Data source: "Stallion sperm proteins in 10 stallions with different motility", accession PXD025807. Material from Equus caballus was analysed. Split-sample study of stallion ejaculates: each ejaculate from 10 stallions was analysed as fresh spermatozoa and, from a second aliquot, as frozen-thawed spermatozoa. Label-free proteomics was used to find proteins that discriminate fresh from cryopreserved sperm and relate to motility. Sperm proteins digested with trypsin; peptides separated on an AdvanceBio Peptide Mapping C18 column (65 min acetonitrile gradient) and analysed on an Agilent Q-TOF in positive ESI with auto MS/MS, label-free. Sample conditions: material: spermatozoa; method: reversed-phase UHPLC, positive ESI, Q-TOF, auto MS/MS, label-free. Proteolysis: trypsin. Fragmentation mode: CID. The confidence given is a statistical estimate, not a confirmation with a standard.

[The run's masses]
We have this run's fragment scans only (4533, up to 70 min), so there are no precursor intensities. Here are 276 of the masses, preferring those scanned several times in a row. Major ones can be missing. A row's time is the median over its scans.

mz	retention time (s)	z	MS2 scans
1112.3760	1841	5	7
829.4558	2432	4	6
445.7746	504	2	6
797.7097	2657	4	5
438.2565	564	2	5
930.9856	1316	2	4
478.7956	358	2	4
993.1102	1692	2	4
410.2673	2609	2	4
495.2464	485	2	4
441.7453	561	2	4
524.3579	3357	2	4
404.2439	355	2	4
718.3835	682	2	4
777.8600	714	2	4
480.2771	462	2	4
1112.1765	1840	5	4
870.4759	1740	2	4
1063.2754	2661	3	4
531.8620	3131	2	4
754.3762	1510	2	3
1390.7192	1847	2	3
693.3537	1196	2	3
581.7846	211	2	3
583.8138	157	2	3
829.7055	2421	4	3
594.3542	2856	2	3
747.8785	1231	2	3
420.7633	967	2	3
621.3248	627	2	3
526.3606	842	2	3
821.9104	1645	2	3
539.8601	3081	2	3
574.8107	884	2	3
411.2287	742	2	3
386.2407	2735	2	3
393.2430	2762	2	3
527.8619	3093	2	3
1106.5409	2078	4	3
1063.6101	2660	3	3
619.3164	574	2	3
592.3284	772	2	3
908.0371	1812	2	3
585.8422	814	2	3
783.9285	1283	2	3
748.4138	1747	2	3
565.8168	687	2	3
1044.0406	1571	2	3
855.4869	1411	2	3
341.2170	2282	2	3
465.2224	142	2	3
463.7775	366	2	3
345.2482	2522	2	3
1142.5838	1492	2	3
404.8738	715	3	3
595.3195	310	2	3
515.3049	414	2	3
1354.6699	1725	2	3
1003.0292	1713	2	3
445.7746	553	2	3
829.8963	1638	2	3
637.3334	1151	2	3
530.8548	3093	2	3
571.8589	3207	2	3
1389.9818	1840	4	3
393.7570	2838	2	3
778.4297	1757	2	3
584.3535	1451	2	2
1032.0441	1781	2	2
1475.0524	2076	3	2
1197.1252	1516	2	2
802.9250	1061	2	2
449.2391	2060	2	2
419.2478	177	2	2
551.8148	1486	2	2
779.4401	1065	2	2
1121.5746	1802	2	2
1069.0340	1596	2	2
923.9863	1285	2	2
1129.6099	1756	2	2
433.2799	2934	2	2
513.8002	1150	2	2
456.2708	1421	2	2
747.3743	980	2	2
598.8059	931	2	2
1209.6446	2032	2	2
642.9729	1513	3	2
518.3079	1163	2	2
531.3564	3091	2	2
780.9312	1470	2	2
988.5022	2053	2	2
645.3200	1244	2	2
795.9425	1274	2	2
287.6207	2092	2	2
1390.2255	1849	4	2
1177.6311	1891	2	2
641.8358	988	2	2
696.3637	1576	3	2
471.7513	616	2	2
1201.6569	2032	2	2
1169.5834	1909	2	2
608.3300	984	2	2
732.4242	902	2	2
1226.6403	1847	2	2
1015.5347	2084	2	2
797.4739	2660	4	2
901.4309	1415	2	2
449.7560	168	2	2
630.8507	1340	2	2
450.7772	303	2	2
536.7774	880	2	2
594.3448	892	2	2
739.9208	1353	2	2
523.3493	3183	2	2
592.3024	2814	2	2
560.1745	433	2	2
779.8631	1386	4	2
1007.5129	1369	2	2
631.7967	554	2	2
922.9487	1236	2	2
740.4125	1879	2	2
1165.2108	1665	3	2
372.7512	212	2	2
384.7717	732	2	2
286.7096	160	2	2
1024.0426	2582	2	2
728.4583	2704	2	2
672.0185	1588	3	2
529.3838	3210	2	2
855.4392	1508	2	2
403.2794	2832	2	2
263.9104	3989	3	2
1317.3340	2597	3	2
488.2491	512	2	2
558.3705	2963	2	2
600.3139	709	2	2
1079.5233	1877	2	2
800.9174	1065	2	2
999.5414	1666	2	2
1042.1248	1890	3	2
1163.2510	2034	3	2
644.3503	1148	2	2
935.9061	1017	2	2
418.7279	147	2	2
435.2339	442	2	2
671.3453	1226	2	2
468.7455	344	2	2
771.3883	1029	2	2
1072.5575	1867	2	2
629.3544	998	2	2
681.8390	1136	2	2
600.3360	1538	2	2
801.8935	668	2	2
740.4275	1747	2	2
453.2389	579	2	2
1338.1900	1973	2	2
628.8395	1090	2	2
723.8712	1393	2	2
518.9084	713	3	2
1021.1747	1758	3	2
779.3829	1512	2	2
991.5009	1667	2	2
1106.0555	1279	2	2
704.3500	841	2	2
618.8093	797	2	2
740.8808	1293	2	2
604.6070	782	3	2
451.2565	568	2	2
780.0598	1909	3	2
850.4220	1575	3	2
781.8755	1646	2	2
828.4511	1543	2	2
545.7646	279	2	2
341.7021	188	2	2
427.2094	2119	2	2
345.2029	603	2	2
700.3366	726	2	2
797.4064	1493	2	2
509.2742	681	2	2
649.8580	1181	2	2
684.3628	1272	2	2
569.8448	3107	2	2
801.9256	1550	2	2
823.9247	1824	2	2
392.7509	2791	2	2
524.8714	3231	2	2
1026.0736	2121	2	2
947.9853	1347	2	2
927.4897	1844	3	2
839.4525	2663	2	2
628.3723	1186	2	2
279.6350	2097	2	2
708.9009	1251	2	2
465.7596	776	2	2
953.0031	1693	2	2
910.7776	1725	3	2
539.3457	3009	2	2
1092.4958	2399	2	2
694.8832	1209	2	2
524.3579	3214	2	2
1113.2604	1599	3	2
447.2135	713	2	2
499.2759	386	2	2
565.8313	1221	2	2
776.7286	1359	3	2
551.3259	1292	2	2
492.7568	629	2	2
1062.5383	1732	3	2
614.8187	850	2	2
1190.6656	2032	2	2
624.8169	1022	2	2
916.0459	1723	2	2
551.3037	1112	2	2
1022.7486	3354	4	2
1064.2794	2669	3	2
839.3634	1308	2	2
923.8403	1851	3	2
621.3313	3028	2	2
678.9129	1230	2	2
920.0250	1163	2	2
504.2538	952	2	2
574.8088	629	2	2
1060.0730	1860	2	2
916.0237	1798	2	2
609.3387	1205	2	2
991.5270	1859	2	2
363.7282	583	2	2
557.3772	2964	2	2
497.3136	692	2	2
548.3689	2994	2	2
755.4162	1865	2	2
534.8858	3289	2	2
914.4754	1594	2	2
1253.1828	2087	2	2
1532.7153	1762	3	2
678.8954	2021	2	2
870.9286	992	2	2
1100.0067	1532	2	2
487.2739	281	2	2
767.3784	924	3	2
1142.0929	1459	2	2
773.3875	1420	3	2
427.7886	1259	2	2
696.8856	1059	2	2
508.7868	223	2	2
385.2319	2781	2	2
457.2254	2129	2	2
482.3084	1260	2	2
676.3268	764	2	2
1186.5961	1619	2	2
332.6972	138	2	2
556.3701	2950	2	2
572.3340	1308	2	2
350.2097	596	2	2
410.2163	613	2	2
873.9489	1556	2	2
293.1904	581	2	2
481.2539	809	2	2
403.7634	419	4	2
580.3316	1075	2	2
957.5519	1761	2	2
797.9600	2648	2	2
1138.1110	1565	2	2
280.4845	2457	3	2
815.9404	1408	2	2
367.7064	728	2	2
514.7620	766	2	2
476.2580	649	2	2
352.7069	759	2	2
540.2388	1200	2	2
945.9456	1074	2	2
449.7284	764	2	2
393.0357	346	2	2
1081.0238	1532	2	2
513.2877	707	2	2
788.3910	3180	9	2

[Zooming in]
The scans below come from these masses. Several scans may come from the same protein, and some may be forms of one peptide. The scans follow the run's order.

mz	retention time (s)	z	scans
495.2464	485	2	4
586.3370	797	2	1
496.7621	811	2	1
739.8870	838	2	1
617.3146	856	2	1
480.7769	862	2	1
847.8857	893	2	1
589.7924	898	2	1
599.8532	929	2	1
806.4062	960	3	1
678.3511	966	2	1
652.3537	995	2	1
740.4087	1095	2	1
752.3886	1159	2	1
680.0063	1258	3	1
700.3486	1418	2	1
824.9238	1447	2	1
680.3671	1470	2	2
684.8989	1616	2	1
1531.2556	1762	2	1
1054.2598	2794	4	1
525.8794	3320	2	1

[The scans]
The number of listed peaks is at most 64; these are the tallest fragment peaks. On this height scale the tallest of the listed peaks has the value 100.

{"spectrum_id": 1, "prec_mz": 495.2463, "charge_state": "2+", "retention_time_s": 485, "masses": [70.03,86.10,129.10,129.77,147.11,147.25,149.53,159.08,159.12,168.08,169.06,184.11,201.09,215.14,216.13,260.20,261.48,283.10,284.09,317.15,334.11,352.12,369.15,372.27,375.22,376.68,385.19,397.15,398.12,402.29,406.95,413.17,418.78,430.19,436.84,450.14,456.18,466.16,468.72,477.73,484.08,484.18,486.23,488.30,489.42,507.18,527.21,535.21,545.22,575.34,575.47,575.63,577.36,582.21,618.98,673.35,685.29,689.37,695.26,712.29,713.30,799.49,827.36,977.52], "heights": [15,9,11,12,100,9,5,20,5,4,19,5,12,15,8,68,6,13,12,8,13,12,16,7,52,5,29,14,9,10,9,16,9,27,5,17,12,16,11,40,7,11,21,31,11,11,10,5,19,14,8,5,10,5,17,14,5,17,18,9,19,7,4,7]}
Candidate: EGNNSLDIK - 0.99
Marked peaks:
- 147.11: y1
- 260.20: y2
- 375.22: y3
- 488.30: y4
- 430.19: int NSLD
- 486.23: prec-H2O 2+
- 159.08: a2
- 169.06: b2-H2O
- 689.37: y6
- 575.34: y5
- 397.15: b4-H2O
- 283.10: b3-H2O
- 284.09: b3-NH3
- 484.18: b5-H2O
- 398.12: b4-NH3
- 86.10: imm L/I

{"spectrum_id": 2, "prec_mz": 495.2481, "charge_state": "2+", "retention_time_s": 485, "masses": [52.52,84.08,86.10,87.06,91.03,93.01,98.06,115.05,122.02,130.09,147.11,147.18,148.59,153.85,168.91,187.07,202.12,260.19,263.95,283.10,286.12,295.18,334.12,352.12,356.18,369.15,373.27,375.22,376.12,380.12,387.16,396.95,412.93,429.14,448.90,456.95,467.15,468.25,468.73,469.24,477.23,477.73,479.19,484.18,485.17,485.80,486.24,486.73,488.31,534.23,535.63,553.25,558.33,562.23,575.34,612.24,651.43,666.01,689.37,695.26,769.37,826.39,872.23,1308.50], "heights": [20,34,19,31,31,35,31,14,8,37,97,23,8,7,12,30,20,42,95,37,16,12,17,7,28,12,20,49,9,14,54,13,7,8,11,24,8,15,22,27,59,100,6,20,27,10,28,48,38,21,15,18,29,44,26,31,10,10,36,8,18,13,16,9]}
Same precursor as scan 1 and at about the same time. The peaks in common include that scan's y1, y2, y3, y4, y5 and y6.
Candidate: EGNNSLDIK - 0.99
Marked peaks:
- 147.11: y1
- 375.22: y3
- 486.73: prec-NH3 2+
- 260.19: y2
- 488.31: y4
- 283.10: b3-H2O
- 689.37: y6
- 84.08: imm K-NH3
- 87.06: imm N
- 187.07: b2
- 486.24: prec-H2O 2+
- 485.17: b5-NH3
- 575.34: y5
- 484.18: b5-H2O
- 86.10: imm L/I
- 286.12: int GNN

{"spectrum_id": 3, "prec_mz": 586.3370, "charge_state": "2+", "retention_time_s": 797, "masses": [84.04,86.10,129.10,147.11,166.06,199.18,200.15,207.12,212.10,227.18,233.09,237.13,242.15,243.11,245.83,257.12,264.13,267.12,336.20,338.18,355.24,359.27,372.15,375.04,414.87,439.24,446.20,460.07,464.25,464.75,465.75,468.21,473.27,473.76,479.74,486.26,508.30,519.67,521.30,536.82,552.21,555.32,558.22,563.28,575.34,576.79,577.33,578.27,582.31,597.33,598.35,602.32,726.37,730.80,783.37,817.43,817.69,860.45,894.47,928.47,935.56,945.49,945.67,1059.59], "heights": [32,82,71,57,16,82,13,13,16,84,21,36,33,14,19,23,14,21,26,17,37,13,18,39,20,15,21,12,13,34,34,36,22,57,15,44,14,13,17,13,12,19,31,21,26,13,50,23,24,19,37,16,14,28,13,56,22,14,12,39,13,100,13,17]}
Candidate: LIQNQESVLK - 0.99
Marked peaks:
- 945.49: y8
- 227.18: b2
- 199.18: a2
- 86.10: imm L/I
- 129.10: y1-H2O
- 147.11: y1
- 817.43: y7
- 577.33: prec-H2O 2+
- 928.47: y8-NH3
- 355.24: b3
- 84.04: imm E-H2O
- 575.34: y5
- 597.33: b5
- 372.15: int NQE
- 726.37: b6
- 359.27: y3
- 464.25: y8-H2O 2+
- 894.47: b8-H2O

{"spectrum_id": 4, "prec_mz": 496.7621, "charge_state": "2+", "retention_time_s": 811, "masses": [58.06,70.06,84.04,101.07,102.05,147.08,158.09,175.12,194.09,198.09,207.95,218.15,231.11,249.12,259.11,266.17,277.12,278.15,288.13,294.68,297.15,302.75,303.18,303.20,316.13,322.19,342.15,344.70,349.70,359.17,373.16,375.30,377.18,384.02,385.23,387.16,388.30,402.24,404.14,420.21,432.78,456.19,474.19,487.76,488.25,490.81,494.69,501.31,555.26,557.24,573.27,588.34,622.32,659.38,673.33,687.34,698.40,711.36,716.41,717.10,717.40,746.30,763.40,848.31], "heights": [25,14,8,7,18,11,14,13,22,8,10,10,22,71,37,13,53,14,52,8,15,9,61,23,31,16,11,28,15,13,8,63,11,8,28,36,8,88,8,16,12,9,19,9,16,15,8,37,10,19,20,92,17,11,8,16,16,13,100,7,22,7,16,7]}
Candidate: EFGASVVQR - 0.99
Marked peaks:
- 716.41: y7
- 588.34: y5
- 402.24: y3
- 249.12: a2
- 303.18: y2
- 277.12: b2
- 259.11: b2-H2O
- 501.31: y4
- 387.16: b4-H2O
- 316.13: b3-H2O
- 573.27: b6-H2O
- 102.05: a1
- 488.25: prec-NH3 2+
- 698.40: y7-H2O
- 349.70: y7-H2O 2+
- 158.09: y1-NH3
- 175.12: y1
- 659.38: y6
- 487.76: prec-H2O 2+
- 84.04: imm E-H2O
- 294.68: y5 2+
- 101.07: imm Q

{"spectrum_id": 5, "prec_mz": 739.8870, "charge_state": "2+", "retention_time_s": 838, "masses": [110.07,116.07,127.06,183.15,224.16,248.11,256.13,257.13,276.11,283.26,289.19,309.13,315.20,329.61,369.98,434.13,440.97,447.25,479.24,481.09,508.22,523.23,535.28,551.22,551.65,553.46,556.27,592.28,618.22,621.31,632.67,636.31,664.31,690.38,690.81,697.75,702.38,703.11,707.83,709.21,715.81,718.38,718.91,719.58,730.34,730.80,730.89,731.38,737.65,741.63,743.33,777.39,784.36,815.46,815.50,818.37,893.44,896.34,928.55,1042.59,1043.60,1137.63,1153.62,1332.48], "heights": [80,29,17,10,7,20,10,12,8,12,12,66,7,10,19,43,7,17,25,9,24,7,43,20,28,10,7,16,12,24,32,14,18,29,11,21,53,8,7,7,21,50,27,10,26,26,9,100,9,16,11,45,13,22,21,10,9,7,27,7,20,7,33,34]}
Candidate: (+43.01)-GAHQNIIPASTGAAK - 0.85 / other - 0.15
Marked peaks:
- 731.38: prec-NH3 2+
- 110.07: imm H
- 309.13: b3
- 702.38: y8
- 777.39: b7
- 1153.62: y12-NH3
- 928.55: y10
- 815.46: y9
- 551.22: b5
- 664.31: b6
- 447.25: y5
- 289.19: y3
- 256.13: int PAS
- 730.89: prec-H2O 2+
- 523.23: a5
- 1042.59: y11

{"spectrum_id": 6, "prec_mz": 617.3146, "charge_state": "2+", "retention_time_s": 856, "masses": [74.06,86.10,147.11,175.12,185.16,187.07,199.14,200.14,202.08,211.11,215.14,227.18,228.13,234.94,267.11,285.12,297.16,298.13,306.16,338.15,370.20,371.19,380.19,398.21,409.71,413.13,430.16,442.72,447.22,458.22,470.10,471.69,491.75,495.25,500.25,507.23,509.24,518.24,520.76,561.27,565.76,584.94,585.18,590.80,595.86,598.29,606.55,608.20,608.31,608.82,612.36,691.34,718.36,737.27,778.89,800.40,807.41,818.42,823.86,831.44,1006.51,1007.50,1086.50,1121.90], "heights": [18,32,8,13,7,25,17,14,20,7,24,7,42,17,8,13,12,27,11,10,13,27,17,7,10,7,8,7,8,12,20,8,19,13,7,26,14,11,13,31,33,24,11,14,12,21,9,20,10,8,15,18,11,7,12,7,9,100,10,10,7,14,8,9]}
Candidate: LNSTPTINSMR - 0.99
Marked peaks:
- 818.42: y7
- 228.13: b2
- 86.10: imm L/I
- 298.13: b3-NH3
- 507.23: y4
- 74.06: imm T
- 200.14: a2
- 495.25: b5-H2O
- 175.12: y1
- 297.16: b3-H2O
- 306.16: y2
- 409.71: y7 2+
- 608.31: prec-H2O 2+
- 398.21: b4-H2O
- 1006.51: y9
- 211.11: b2-NH3
- 800.40: y7-H2O

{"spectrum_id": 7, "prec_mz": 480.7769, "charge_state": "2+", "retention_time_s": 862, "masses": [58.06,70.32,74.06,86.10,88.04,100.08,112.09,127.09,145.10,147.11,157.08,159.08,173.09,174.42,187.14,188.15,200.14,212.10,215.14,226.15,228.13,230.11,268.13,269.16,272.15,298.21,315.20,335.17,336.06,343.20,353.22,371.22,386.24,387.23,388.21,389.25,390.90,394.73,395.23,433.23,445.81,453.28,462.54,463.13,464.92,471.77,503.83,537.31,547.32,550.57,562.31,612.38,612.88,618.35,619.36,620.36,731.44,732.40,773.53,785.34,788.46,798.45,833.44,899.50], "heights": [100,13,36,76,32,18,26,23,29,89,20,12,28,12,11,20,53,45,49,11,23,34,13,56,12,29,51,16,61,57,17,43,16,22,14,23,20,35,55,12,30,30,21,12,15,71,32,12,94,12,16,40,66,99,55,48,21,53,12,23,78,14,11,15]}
Candidate: ATGLASTLAR - 0.90
Marked peaks:
- 618.35: y6
- 547.32: y5
- 788.46: y8
- 86.10: imm L/I
- 471.77: prec-H2O 2+
- 343.20: b4
- 315.20: a4
- 212.10: b3-H2O
- 74.06: imm T
- 394.73: y8 2+
- 230.11: b3
- 145.10: a2
- 173.09: b2
- 112.09: imm R-NH3
- 731.44: y7

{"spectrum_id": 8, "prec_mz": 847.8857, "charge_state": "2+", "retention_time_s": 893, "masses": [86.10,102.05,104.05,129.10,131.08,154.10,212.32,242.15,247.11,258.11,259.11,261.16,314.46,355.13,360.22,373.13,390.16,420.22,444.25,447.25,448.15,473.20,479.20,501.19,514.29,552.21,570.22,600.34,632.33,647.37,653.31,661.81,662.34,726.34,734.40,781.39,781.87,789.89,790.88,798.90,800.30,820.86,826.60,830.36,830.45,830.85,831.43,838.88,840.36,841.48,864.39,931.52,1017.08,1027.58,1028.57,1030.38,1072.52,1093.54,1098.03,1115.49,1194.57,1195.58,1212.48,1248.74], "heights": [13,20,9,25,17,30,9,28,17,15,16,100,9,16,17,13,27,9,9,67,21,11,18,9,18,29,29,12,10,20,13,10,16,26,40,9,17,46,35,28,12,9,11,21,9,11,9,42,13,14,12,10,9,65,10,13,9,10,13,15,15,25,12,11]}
Candidate: ENEQS(+79.97)PPVSSISVGGK - 0.99
Marked peaks:
- 261.16: y3
- 447.25: y5
- 1027.58: y11
- 838.88: prec-H2O 2+
- 734.40: y8
- 570.22: b5-H3PO4
- 798.90: prec-H3PO4 2+
- 726.34: y14 2+
- 129.10: y1-H2O
- 102.05: a1
- 647.37: y7
- 514.29: y11 2+
- 360.22: y4
- 355.13: b3-H2O
- 258.11: int EQ
- 1194.57: y12
- 373.13: b3
- 653.31: y13-NH3 2+
- 1030.38: b9-H2O
- 86.10: imm L/I
- 661.81: y13 2+
- 501.19: b4

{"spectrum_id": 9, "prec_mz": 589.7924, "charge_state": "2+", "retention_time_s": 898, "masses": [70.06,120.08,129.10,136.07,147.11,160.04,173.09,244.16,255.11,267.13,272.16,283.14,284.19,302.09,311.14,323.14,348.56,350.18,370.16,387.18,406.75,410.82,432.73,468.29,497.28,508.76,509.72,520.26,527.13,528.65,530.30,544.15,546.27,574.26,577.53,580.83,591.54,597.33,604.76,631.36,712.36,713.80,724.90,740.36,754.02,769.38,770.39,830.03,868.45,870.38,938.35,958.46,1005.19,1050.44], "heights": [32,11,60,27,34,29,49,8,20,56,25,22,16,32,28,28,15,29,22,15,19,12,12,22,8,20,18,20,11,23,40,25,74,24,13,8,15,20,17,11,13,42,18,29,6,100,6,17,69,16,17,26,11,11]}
Candidate: YFVGDEALHK - 0.99
Marked peaks:
- 769.38: y7
- 868.45: y8
- 129.10: y1-H2O
- 147.11: y1
- 311.14: b2
- 283.14: a2
- 468.29: y4
- 597.33: y5
- 712.36: y6
- 120.08: imm F

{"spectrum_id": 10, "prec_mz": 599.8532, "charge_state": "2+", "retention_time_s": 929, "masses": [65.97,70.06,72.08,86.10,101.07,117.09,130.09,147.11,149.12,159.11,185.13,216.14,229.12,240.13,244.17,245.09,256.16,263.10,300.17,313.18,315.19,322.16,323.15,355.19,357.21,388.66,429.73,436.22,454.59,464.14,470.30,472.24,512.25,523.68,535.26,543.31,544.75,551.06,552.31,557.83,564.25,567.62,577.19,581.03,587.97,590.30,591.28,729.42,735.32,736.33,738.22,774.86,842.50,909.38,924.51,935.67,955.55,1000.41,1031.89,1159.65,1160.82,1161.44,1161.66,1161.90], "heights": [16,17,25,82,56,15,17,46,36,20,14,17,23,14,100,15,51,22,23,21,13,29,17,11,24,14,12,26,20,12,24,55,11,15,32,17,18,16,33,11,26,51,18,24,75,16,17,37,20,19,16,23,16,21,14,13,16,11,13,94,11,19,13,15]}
Candidate: LGSVLLKDEPK - 0.98
Marked peaks:
- 244.17: y2
- 86.10: imm L/I
- 147.11: y1
- 729.42: y6
- 72.08: imm V
- 470.30: b5
- 357.21: b4
- 543.31: y10 2+
- 130.09: y1-NH3
- 70.06: imm P
- 955.55: b9
- 842.50: y7

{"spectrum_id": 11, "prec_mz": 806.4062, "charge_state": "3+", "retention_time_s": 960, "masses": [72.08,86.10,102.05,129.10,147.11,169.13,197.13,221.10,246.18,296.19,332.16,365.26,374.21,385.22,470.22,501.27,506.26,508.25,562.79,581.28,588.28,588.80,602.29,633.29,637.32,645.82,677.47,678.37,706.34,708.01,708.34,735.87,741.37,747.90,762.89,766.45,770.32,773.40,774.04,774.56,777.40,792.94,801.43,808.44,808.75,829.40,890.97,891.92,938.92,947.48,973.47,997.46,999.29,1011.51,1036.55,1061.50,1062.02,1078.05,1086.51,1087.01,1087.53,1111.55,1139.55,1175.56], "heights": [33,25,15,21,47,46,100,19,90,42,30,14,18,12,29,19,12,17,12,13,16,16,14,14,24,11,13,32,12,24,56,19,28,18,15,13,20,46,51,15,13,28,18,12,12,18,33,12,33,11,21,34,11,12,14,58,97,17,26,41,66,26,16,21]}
Candidate: VPVPEDKYTVQVDAEEKEDVK - 0.90
Marked peaks:
- 197.13: b2
- 1062.02: y18 2+ 13C
- 246.18: y2
- 1061.50: y18 2+
- 708.34: y18 3+ 13C
- 147.11: y1
- 169.13: a2
- 296.19: b3
- 1087.01: b19 2+ 13C
- 72.08: imm V
- 678.37: b12 2+
- 470.22: int PEDK
- 1111.55: b10-NH3
- 1086.51: b19 2+
- 637.32: b6
- 708.01: y18 3+
- 129.10: y1-H2O
- 735.87: b13 2+
- 374.21: b7-H2O 2+
- 762.89: b14-NH3 2+
- 102.05: imm E
- 633.29: int PEDKY
- 581.28: y10 2+
- 506.26: b9-H2O 2+
- 1011.51: b9-H2O
- 891.92: b16-NH3 2+
- 947.48: y8

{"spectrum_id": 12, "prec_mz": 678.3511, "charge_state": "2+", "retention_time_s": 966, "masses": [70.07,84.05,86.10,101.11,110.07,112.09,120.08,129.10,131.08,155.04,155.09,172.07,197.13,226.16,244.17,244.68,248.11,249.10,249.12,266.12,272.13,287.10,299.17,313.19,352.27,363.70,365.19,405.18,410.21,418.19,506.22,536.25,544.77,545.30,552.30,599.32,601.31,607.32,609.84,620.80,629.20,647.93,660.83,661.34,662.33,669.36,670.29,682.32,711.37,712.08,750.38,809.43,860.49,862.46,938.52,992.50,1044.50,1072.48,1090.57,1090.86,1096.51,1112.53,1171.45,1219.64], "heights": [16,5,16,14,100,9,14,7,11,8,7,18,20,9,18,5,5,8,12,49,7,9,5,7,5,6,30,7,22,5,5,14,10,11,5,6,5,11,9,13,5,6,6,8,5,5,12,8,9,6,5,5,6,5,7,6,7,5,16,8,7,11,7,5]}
Candidate: HQVELTQEFPK - 0.99
Marked peaks:
- 110.07: imm H
- 266.12: b2
- 365.19: b3
- 244.17: y2
- 1090.57: y9
- 70.07: imm P
- 86.10: imm L/I
- 120.08: imm F
- 101.11: imm K
- 607.32: b5
- 1112.53: b9
- 249.10: b2-NH3
- 405.18: int QEF
- 129.10: y1-H2O
- 862.46: y7
- 506.22: int TQEF
- 601.31: y10-NH3 2+
- 248.11: b2-H2O

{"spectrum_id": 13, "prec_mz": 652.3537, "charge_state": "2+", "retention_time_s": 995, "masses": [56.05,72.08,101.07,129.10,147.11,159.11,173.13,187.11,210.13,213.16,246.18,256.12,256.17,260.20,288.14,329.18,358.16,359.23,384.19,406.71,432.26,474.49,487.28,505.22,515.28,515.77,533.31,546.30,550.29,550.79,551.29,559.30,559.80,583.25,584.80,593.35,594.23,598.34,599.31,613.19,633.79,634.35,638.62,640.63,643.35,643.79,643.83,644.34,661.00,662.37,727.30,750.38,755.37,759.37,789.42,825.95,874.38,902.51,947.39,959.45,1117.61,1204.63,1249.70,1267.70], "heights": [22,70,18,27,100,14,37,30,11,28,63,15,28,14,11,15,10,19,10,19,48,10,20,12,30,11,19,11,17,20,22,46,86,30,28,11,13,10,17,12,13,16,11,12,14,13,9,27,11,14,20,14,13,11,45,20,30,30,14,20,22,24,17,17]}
Candidate: VSSQLQQTWVK - 0.99
Marked peaks:
- 147.11: y1
- 72.08: imm V
- 246.18: y2
- 432.26: y3
- 559.30: y9 2+
- 789.42: y6
- 515.28: b5
- 187.11: b2
- 902.51: y7
- 129.10: y1-H2O
- 644.34: y5-NH3
- 1204.63: y10
- 1117.61: y9
- 550.79: y9-NH3 2+
- 487.28: a5
- 533.31: y4
- 550.29: y9-H2O 2+
- 329.18: int SQL
- 256.12: b3-H2O
- 643.35: b6
- 159.11: a2
- 384.19: b4-H2O

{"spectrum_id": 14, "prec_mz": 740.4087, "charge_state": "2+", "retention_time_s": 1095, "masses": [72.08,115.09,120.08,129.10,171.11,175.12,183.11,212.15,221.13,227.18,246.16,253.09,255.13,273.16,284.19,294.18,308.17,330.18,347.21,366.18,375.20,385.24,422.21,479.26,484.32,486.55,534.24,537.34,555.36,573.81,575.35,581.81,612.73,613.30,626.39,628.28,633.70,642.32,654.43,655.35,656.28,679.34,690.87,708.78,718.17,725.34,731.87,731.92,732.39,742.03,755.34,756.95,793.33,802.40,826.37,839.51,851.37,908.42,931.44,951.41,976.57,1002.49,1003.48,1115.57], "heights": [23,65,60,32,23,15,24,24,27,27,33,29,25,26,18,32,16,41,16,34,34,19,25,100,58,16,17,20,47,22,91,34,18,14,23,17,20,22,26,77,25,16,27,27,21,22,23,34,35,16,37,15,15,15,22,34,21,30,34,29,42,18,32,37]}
Candidate: VAFGEHNAVAPLVR - 0.99
Marked peaks:
- 655.35: y12 2+
- 120.08: imm F
- 484.32: y4
- 555.36: y5
- 976.57: y9
- 755.34: b7
- 839.51: y8
- 375.20: b4
- 581.81: y11 2+
- 908.42: b9-NH3
- 690.87: y13 2+
- 654.43: y6
- 422.21: int HNAV
- 72.08: imm V
- 171.11: b2
- 826.37: b8
- 175.12: y1

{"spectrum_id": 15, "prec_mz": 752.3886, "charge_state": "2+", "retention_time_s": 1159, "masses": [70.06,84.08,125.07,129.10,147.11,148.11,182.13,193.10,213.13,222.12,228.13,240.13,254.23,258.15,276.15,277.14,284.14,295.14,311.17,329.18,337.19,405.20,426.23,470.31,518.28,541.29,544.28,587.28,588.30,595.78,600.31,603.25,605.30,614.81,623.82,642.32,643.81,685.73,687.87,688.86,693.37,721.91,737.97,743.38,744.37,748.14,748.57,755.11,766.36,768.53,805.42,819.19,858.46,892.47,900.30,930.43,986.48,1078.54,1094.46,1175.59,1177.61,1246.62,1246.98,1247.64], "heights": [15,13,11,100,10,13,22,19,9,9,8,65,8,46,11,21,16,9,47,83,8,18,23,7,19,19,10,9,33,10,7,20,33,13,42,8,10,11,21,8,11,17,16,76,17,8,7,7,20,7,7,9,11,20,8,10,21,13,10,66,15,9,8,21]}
Candidate: EKAPWSSLSIEEK - 0.99
Marked peaks:
- 129.10: y1-H2O
- 329.18: b3
- 743.38: prec-H2O 2+
- 1175.59: y10
- 240.13: b2-H2O
- 311.17: b3-H2O
- 258.15: b2
- 623.82: y11 2+
- 588.30: y10 2+
- 426.23: b4
- 986.48: b9
- 687.87: y12 2+
- 892.47: y8
- 541.29: b10-H2O 2+
- 518.28: y4
- 405.20: y3
- 284.14: int PW
- 70.06: imm P
- 614.81: b11 2+
- 1078.54: y9
- 276.15: y2
- 147.11: y1
- 1246.62: y11
- 805.42: y7

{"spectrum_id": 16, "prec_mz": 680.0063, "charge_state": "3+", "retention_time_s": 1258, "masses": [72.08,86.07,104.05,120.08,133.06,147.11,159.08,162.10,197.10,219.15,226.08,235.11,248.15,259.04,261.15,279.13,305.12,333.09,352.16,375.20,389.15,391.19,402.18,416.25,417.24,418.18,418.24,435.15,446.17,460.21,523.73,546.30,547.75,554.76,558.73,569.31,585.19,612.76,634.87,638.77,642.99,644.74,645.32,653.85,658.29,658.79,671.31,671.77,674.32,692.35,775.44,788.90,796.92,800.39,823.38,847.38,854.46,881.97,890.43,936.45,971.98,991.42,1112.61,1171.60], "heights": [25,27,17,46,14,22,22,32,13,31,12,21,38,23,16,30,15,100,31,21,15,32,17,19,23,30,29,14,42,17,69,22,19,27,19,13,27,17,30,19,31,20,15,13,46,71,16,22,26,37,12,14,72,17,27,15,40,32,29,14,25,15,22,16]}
Candidate: DC(+57.02)GIPLSHLQVDGGLTNNK - 0.90
Marked peaks:
- 333.09: b3
- 796.92: y15 2+
- 446.17: b4
- 881.97: y17 2+
- 674.32: prec-NH3 3+
- 72.08: imm V
- 375.20: y3
- 800.39: y8-H2O
- 261.15: y2
- 569.31: y16 3+

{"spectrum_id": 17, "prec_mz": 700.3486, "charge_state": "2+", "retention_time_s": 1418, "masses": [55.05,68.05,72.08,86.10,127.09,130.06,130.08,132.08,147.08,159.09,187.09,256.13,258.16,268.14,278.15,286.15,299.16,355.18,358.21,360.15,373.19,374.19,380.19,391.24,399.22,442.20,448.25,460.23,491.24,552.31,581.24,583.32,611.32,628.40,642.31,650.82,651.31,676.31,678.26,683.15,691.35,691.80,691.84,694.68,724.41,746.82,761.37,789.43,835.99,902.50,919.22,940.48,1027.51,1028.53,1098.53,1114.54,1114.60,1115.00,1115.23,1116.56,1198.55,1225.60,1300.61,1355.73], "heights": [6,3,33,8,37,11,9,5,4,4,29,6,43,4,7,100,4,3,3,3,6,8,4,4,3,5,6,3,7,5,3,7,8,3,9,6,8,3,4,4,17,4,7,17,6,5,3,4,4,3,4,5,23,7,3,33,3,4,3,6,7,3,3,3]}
Candidate: VWSSSEIYGLMK - 0.99
Marked peaks:
- 286.15: b2
- 258.16: a2
- 72.08: imm V
- 1114.54: y10
- 1027.51: y9
- 691.35: prec-H2O 2+
- 642.31: y11-NH3 2+
- 130.08: y1-NH3
- 611.32: y5
- 86.10: imm L/I
- 278.15: y2
- 691.84: prec-NH3 2+
- 448.25: y4
- 373.19: b3
- 724.41: y6
- 650.82: y11 2+
- 940.48: y8
- 442.20: b4-H2O
- 391.24: y3
- 268.14: b2-H2O
- 159.09: imm W
- 1300.61: y11
- 460.23: b4
- 355.18: b3-H2O

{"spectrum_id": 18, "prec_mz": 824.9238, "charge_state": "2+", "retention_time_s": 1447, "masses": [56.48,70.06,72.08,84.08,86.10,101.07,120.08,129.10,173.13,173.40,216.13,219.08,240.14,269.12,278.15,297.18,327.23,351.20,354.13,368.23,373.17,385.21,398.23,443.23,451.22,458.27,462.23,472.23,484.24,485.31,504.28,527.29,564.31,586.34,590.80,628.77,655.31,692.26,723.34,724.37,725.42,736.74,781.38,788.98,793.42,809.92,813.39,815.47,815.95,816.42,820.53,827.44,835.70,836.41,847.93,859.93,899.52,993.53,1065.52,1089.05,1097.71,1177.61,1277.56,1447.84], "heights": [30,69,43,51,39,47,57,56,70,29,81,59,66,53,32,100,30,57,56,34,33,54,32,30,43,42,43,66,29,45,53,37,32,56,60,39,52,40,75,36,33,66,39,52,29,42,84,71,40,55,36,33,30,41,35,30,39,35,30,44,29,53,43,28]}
Candidate: KEDVLDIIQDEGFK - 0.90
Marked peaks:
- 723.34: y6
- 240.14: b2-H2O
- 472.23: b4
- 120.08: imm F
- 351.20: y3
- 129.10: y1-H2O
- 816.42: prec-NH3 2+
- 1177.61: y10
- 84.08: imm K-NH3
- 101.07: imm Q
- 462.23: y4-H2O
- 72.08: imm V
- 836.41: y7
- 86.10: imm L/I
- 373.17: b3

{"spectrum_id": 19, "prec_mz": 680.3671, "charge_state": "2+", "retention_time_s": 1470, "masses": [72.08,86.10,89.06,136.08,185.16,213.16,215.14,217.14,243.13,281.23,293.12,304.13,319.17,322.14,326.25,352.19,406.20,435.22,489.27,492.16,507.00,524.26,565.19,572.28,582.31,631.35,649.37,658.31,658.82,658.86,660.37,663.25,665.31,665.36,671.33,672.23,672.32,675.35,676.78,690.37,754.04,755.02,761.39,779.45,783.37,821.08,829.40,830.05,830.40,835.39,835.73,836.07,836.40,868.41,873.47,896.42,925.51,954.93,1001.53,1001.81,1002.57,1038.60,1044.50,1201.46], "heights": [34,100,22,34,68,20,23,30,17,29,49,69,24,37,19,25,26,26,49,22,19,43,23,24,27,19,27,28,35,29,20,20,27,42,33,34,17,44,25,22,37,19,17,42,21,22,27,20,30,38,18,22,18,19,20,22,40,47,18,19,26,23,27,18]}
Candidate: YSALFLGVAYGAK - 0.90
Marked peaks:
- 86.10: imm L/I
- 304.13: b3-H2O
- 665.36: y7
- 925.51: y9
- 322.14: b3
- 72.08: imm V
- 136.08: imm Y
- 435.22: b4
- 1038.60: y10

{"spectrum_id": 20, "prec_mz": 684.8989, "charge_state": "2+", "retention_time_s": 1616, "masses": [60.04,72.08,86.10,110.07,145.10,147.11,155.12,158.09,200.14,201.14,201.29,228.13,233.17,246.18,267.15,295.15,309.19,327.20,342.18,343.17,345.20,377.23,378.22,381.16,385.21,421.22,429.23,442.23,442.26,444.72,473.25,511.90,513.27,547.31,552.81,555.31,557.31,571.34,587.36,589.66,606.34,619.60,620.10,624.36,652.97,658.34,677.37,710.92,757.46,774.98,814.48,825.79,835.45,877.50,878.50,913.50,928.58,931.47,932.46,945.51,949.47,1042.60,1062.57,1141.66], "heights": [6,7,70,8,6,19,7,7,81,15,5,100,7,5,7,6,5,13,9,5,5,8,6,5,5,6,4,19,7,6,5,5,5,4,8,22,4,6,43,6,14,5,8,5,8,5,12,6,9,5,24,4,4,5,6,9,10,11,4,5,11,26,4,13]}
Candidate: NIVDLGGLPIMVK - 0.99
Marked peaks:
- 228.13: b2
- 200.14: a2
- 86.10: imm L/I
- 587.36: y5
- 1042.60: y10
- 814.48: y8
- 555.31: b5
- 147.11: y1
- 442.23: b4
- 327.20: b3
- 1141.66: y11
- 757.46: y7
- 377.23: y3
- 72.08: imm V
- 571.34: y11 2+
- 309.19: b3-H2O
- 385.21: int VDLG
- 246.18: y2

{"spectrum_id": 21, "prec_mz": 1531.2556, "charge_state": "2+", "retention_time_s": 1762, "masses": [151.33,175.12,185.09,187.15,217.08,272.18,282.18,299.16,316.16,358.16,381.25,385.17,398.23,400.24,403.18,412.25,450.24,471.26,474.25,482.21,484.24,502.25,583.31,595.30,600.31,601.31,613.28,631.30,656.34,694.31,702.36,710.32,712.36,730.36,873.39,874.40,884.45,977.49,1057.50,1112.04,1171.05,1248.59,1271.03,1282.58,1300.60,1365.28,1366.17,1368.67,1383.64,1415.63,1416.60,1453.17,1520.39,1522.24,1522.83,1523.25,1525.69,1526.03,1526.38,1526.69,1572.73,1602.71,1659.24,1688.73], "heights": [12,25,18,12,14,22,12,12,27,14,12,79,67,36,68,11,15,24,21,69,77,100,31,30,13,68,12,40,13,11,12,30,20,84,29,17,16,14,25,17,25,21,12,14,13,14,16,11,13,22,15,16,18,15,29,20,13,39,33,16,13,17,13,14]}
Candidate: SVGSPFVVEATGAYLSLEETSSHIEAGAPR - 0.60 / other - 0.40
Marked peaks:
- 400.24: y4
- 175.12: y1
- 471.26: y5
- 272.18: y2
- 884.45: b9-H2O
- 1366.17: y26 2+
- 1522.24: prec-H2O 2+
- 1383.64: y13
- 656.34: b7-H2O
- 600.31: y6

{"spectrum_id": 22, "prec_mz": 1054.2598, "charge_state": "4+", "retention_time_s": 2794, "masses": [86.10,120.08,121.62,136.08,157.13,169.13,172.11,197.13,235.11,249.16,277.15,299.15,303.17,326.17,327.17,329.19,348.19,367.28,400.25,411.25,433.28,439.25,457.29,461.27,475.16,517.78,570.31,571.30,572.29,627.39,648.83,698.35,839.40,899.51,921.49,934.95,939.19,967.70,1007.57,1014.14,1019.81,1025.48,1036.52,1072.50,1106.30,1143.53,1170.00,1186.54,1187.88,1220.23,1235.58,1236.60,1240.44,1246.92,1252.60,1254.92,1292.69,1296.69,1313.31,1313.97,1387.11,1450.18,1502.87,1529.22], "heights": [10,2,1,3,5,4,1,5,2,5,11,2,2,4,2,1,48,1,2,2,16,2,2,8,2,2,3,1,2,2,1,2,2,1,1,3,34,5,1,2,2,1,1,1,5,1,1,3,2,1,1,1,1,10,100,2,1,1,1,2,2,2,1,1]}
Candidate: IYAIPVEIMQGTGEELFDHIVSC(+57.02)ISDFLDYMGIKGPR - 0.90
Marked peaks:
- 348.19: b3
- 433.28: a4
- 277.15: b2
- 86.10: imm L/I
- 461.27: b4
- 249.16: a2
- 136.08: imm Y
- 1186.54: y31 3+
- 120.08: imm F
- 457.29: y4
- 698.35: int PVEIMQ
- 439.25: int IPVE
- 627.39: y6
- 648.83: y11 2+
- 1313.31: y35 3+
- 921.49: y8
- 899.51: b8
- 1235.58: y21 2+
- 1036.52: y9
- 1143.53: y30 3+
- 1296.69: y11
- 1072.50: b19 2+
- 329.19: y3

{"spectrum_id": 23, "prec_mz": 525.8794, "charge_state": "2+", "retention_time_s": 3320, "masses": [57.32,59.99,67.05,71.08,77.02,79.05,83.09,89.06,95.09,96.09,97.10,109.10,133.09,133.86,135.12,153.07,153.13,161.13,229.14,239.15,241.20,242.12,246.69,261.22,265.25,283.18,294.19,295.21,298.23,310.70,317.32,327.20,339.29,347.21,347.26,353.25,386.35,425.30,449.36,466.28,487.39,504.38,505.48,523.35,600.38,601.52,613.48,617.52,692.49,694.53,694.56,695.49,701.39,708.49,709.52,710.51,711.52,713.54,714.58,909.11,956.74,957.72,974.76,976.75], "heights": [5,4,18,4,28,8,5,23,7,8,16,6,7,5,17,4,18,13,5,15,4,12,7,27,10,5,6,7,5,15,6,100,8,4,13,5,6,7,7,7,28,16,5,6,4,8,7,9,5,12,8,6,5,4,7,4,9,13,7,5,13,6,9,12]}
Candidate: no confident match

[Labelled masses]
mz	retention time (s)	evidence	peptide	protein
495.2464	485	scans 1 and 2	EGNNSLDIK	CABYR
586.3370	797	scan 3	LIQNQESVLK	CCDC136
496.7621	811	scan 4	EFGASVVQR	ACTRT2
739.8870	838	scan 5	(+43.01)-GAHQNIIPASTGAAK	GAPDHS
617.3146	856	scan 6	LNSTPTINSMR	CFAP276
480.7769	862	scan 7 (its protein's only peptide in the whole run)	ATGLASTLAR	GFER (rests on one peptide)
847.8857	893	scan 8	ENEQS(+79.97)PPVSSISVGGK	CABYR
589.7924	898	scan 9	YFVGDEALHK	ACTRT2
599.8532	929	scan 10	LGSVLLKDEPK	Fibrous sheath CABYR binding protein (A0A9L0TGR2)
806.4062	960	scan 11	VPVPEDKYTVQVDAEEKEDVK	ATP5PD
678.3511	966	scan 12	HQVELTQEFPK	GK2
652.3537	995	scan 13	VSSQLQQTWVK	Fibrous sheath CABYR binding protein (A0A9L0TGR2)
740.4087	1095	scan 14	VAFGEHNAVAPLVR	ODAD2
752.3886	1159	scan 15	EKAPWSSLSIEEK	COX4I1
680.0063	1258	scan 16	DC(+57.02)GIPLSHLQVDGGLTNNK	GK2
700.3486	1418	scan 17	VWSSSEIYGLMK	GK2
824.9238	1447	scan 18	KEDVLDIIQDEGFK	NME8
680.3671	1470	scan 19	YSALFLGVAYGAK	SLC49A3
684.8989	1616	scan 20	NIVDLGGLPIMVK	ODAD2
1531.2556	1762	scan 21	SVGSPFVVEATGAYLSLEETSSHIEAGAPR (uncertain)	GAPDHS, if the peptide is right
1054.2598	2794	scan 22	IYAIPVEIMQGTGEELFDHIVSC(+57.02)ISDFLDYMGIKGPR	HK1
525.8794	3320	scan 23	unassigned	-

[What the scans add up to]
- Scans 1, 2 and 8: 2 peptides of Calcium-binding tyrosine phosphorylation-regulated protein (CABYR, A0A3Q2H8I8). These scans cover residues 49-57 and 329-344 of its 482 residues.
- Scans 4 and 9: 2 peptides of Actin related protein T2 (ACTRT2, F7DVW3). These scans cover residues 56-65 and 366-374 of its 377 residues.
- Scans 10 and 13: 2 peptides of Fibrous sheath CABYR binding protein (A0A9L0TGR2). These scans cover residues 73-83 and 689-699 of its 735 residues.
- Scans 12, 16 and 17: 3 peptides of glycerol kinase (GK2, F6UEE0). These scans cover residues 39-49, 233-244 and 390-408 of its 529 residues.
- Scans 14 and 20: 2 peptides of Outer dynein arm-docking complex subunit 2 (ODAD2, F6UYH7). These scans cover residues 531-543 and 958-971 of its 1045 residues.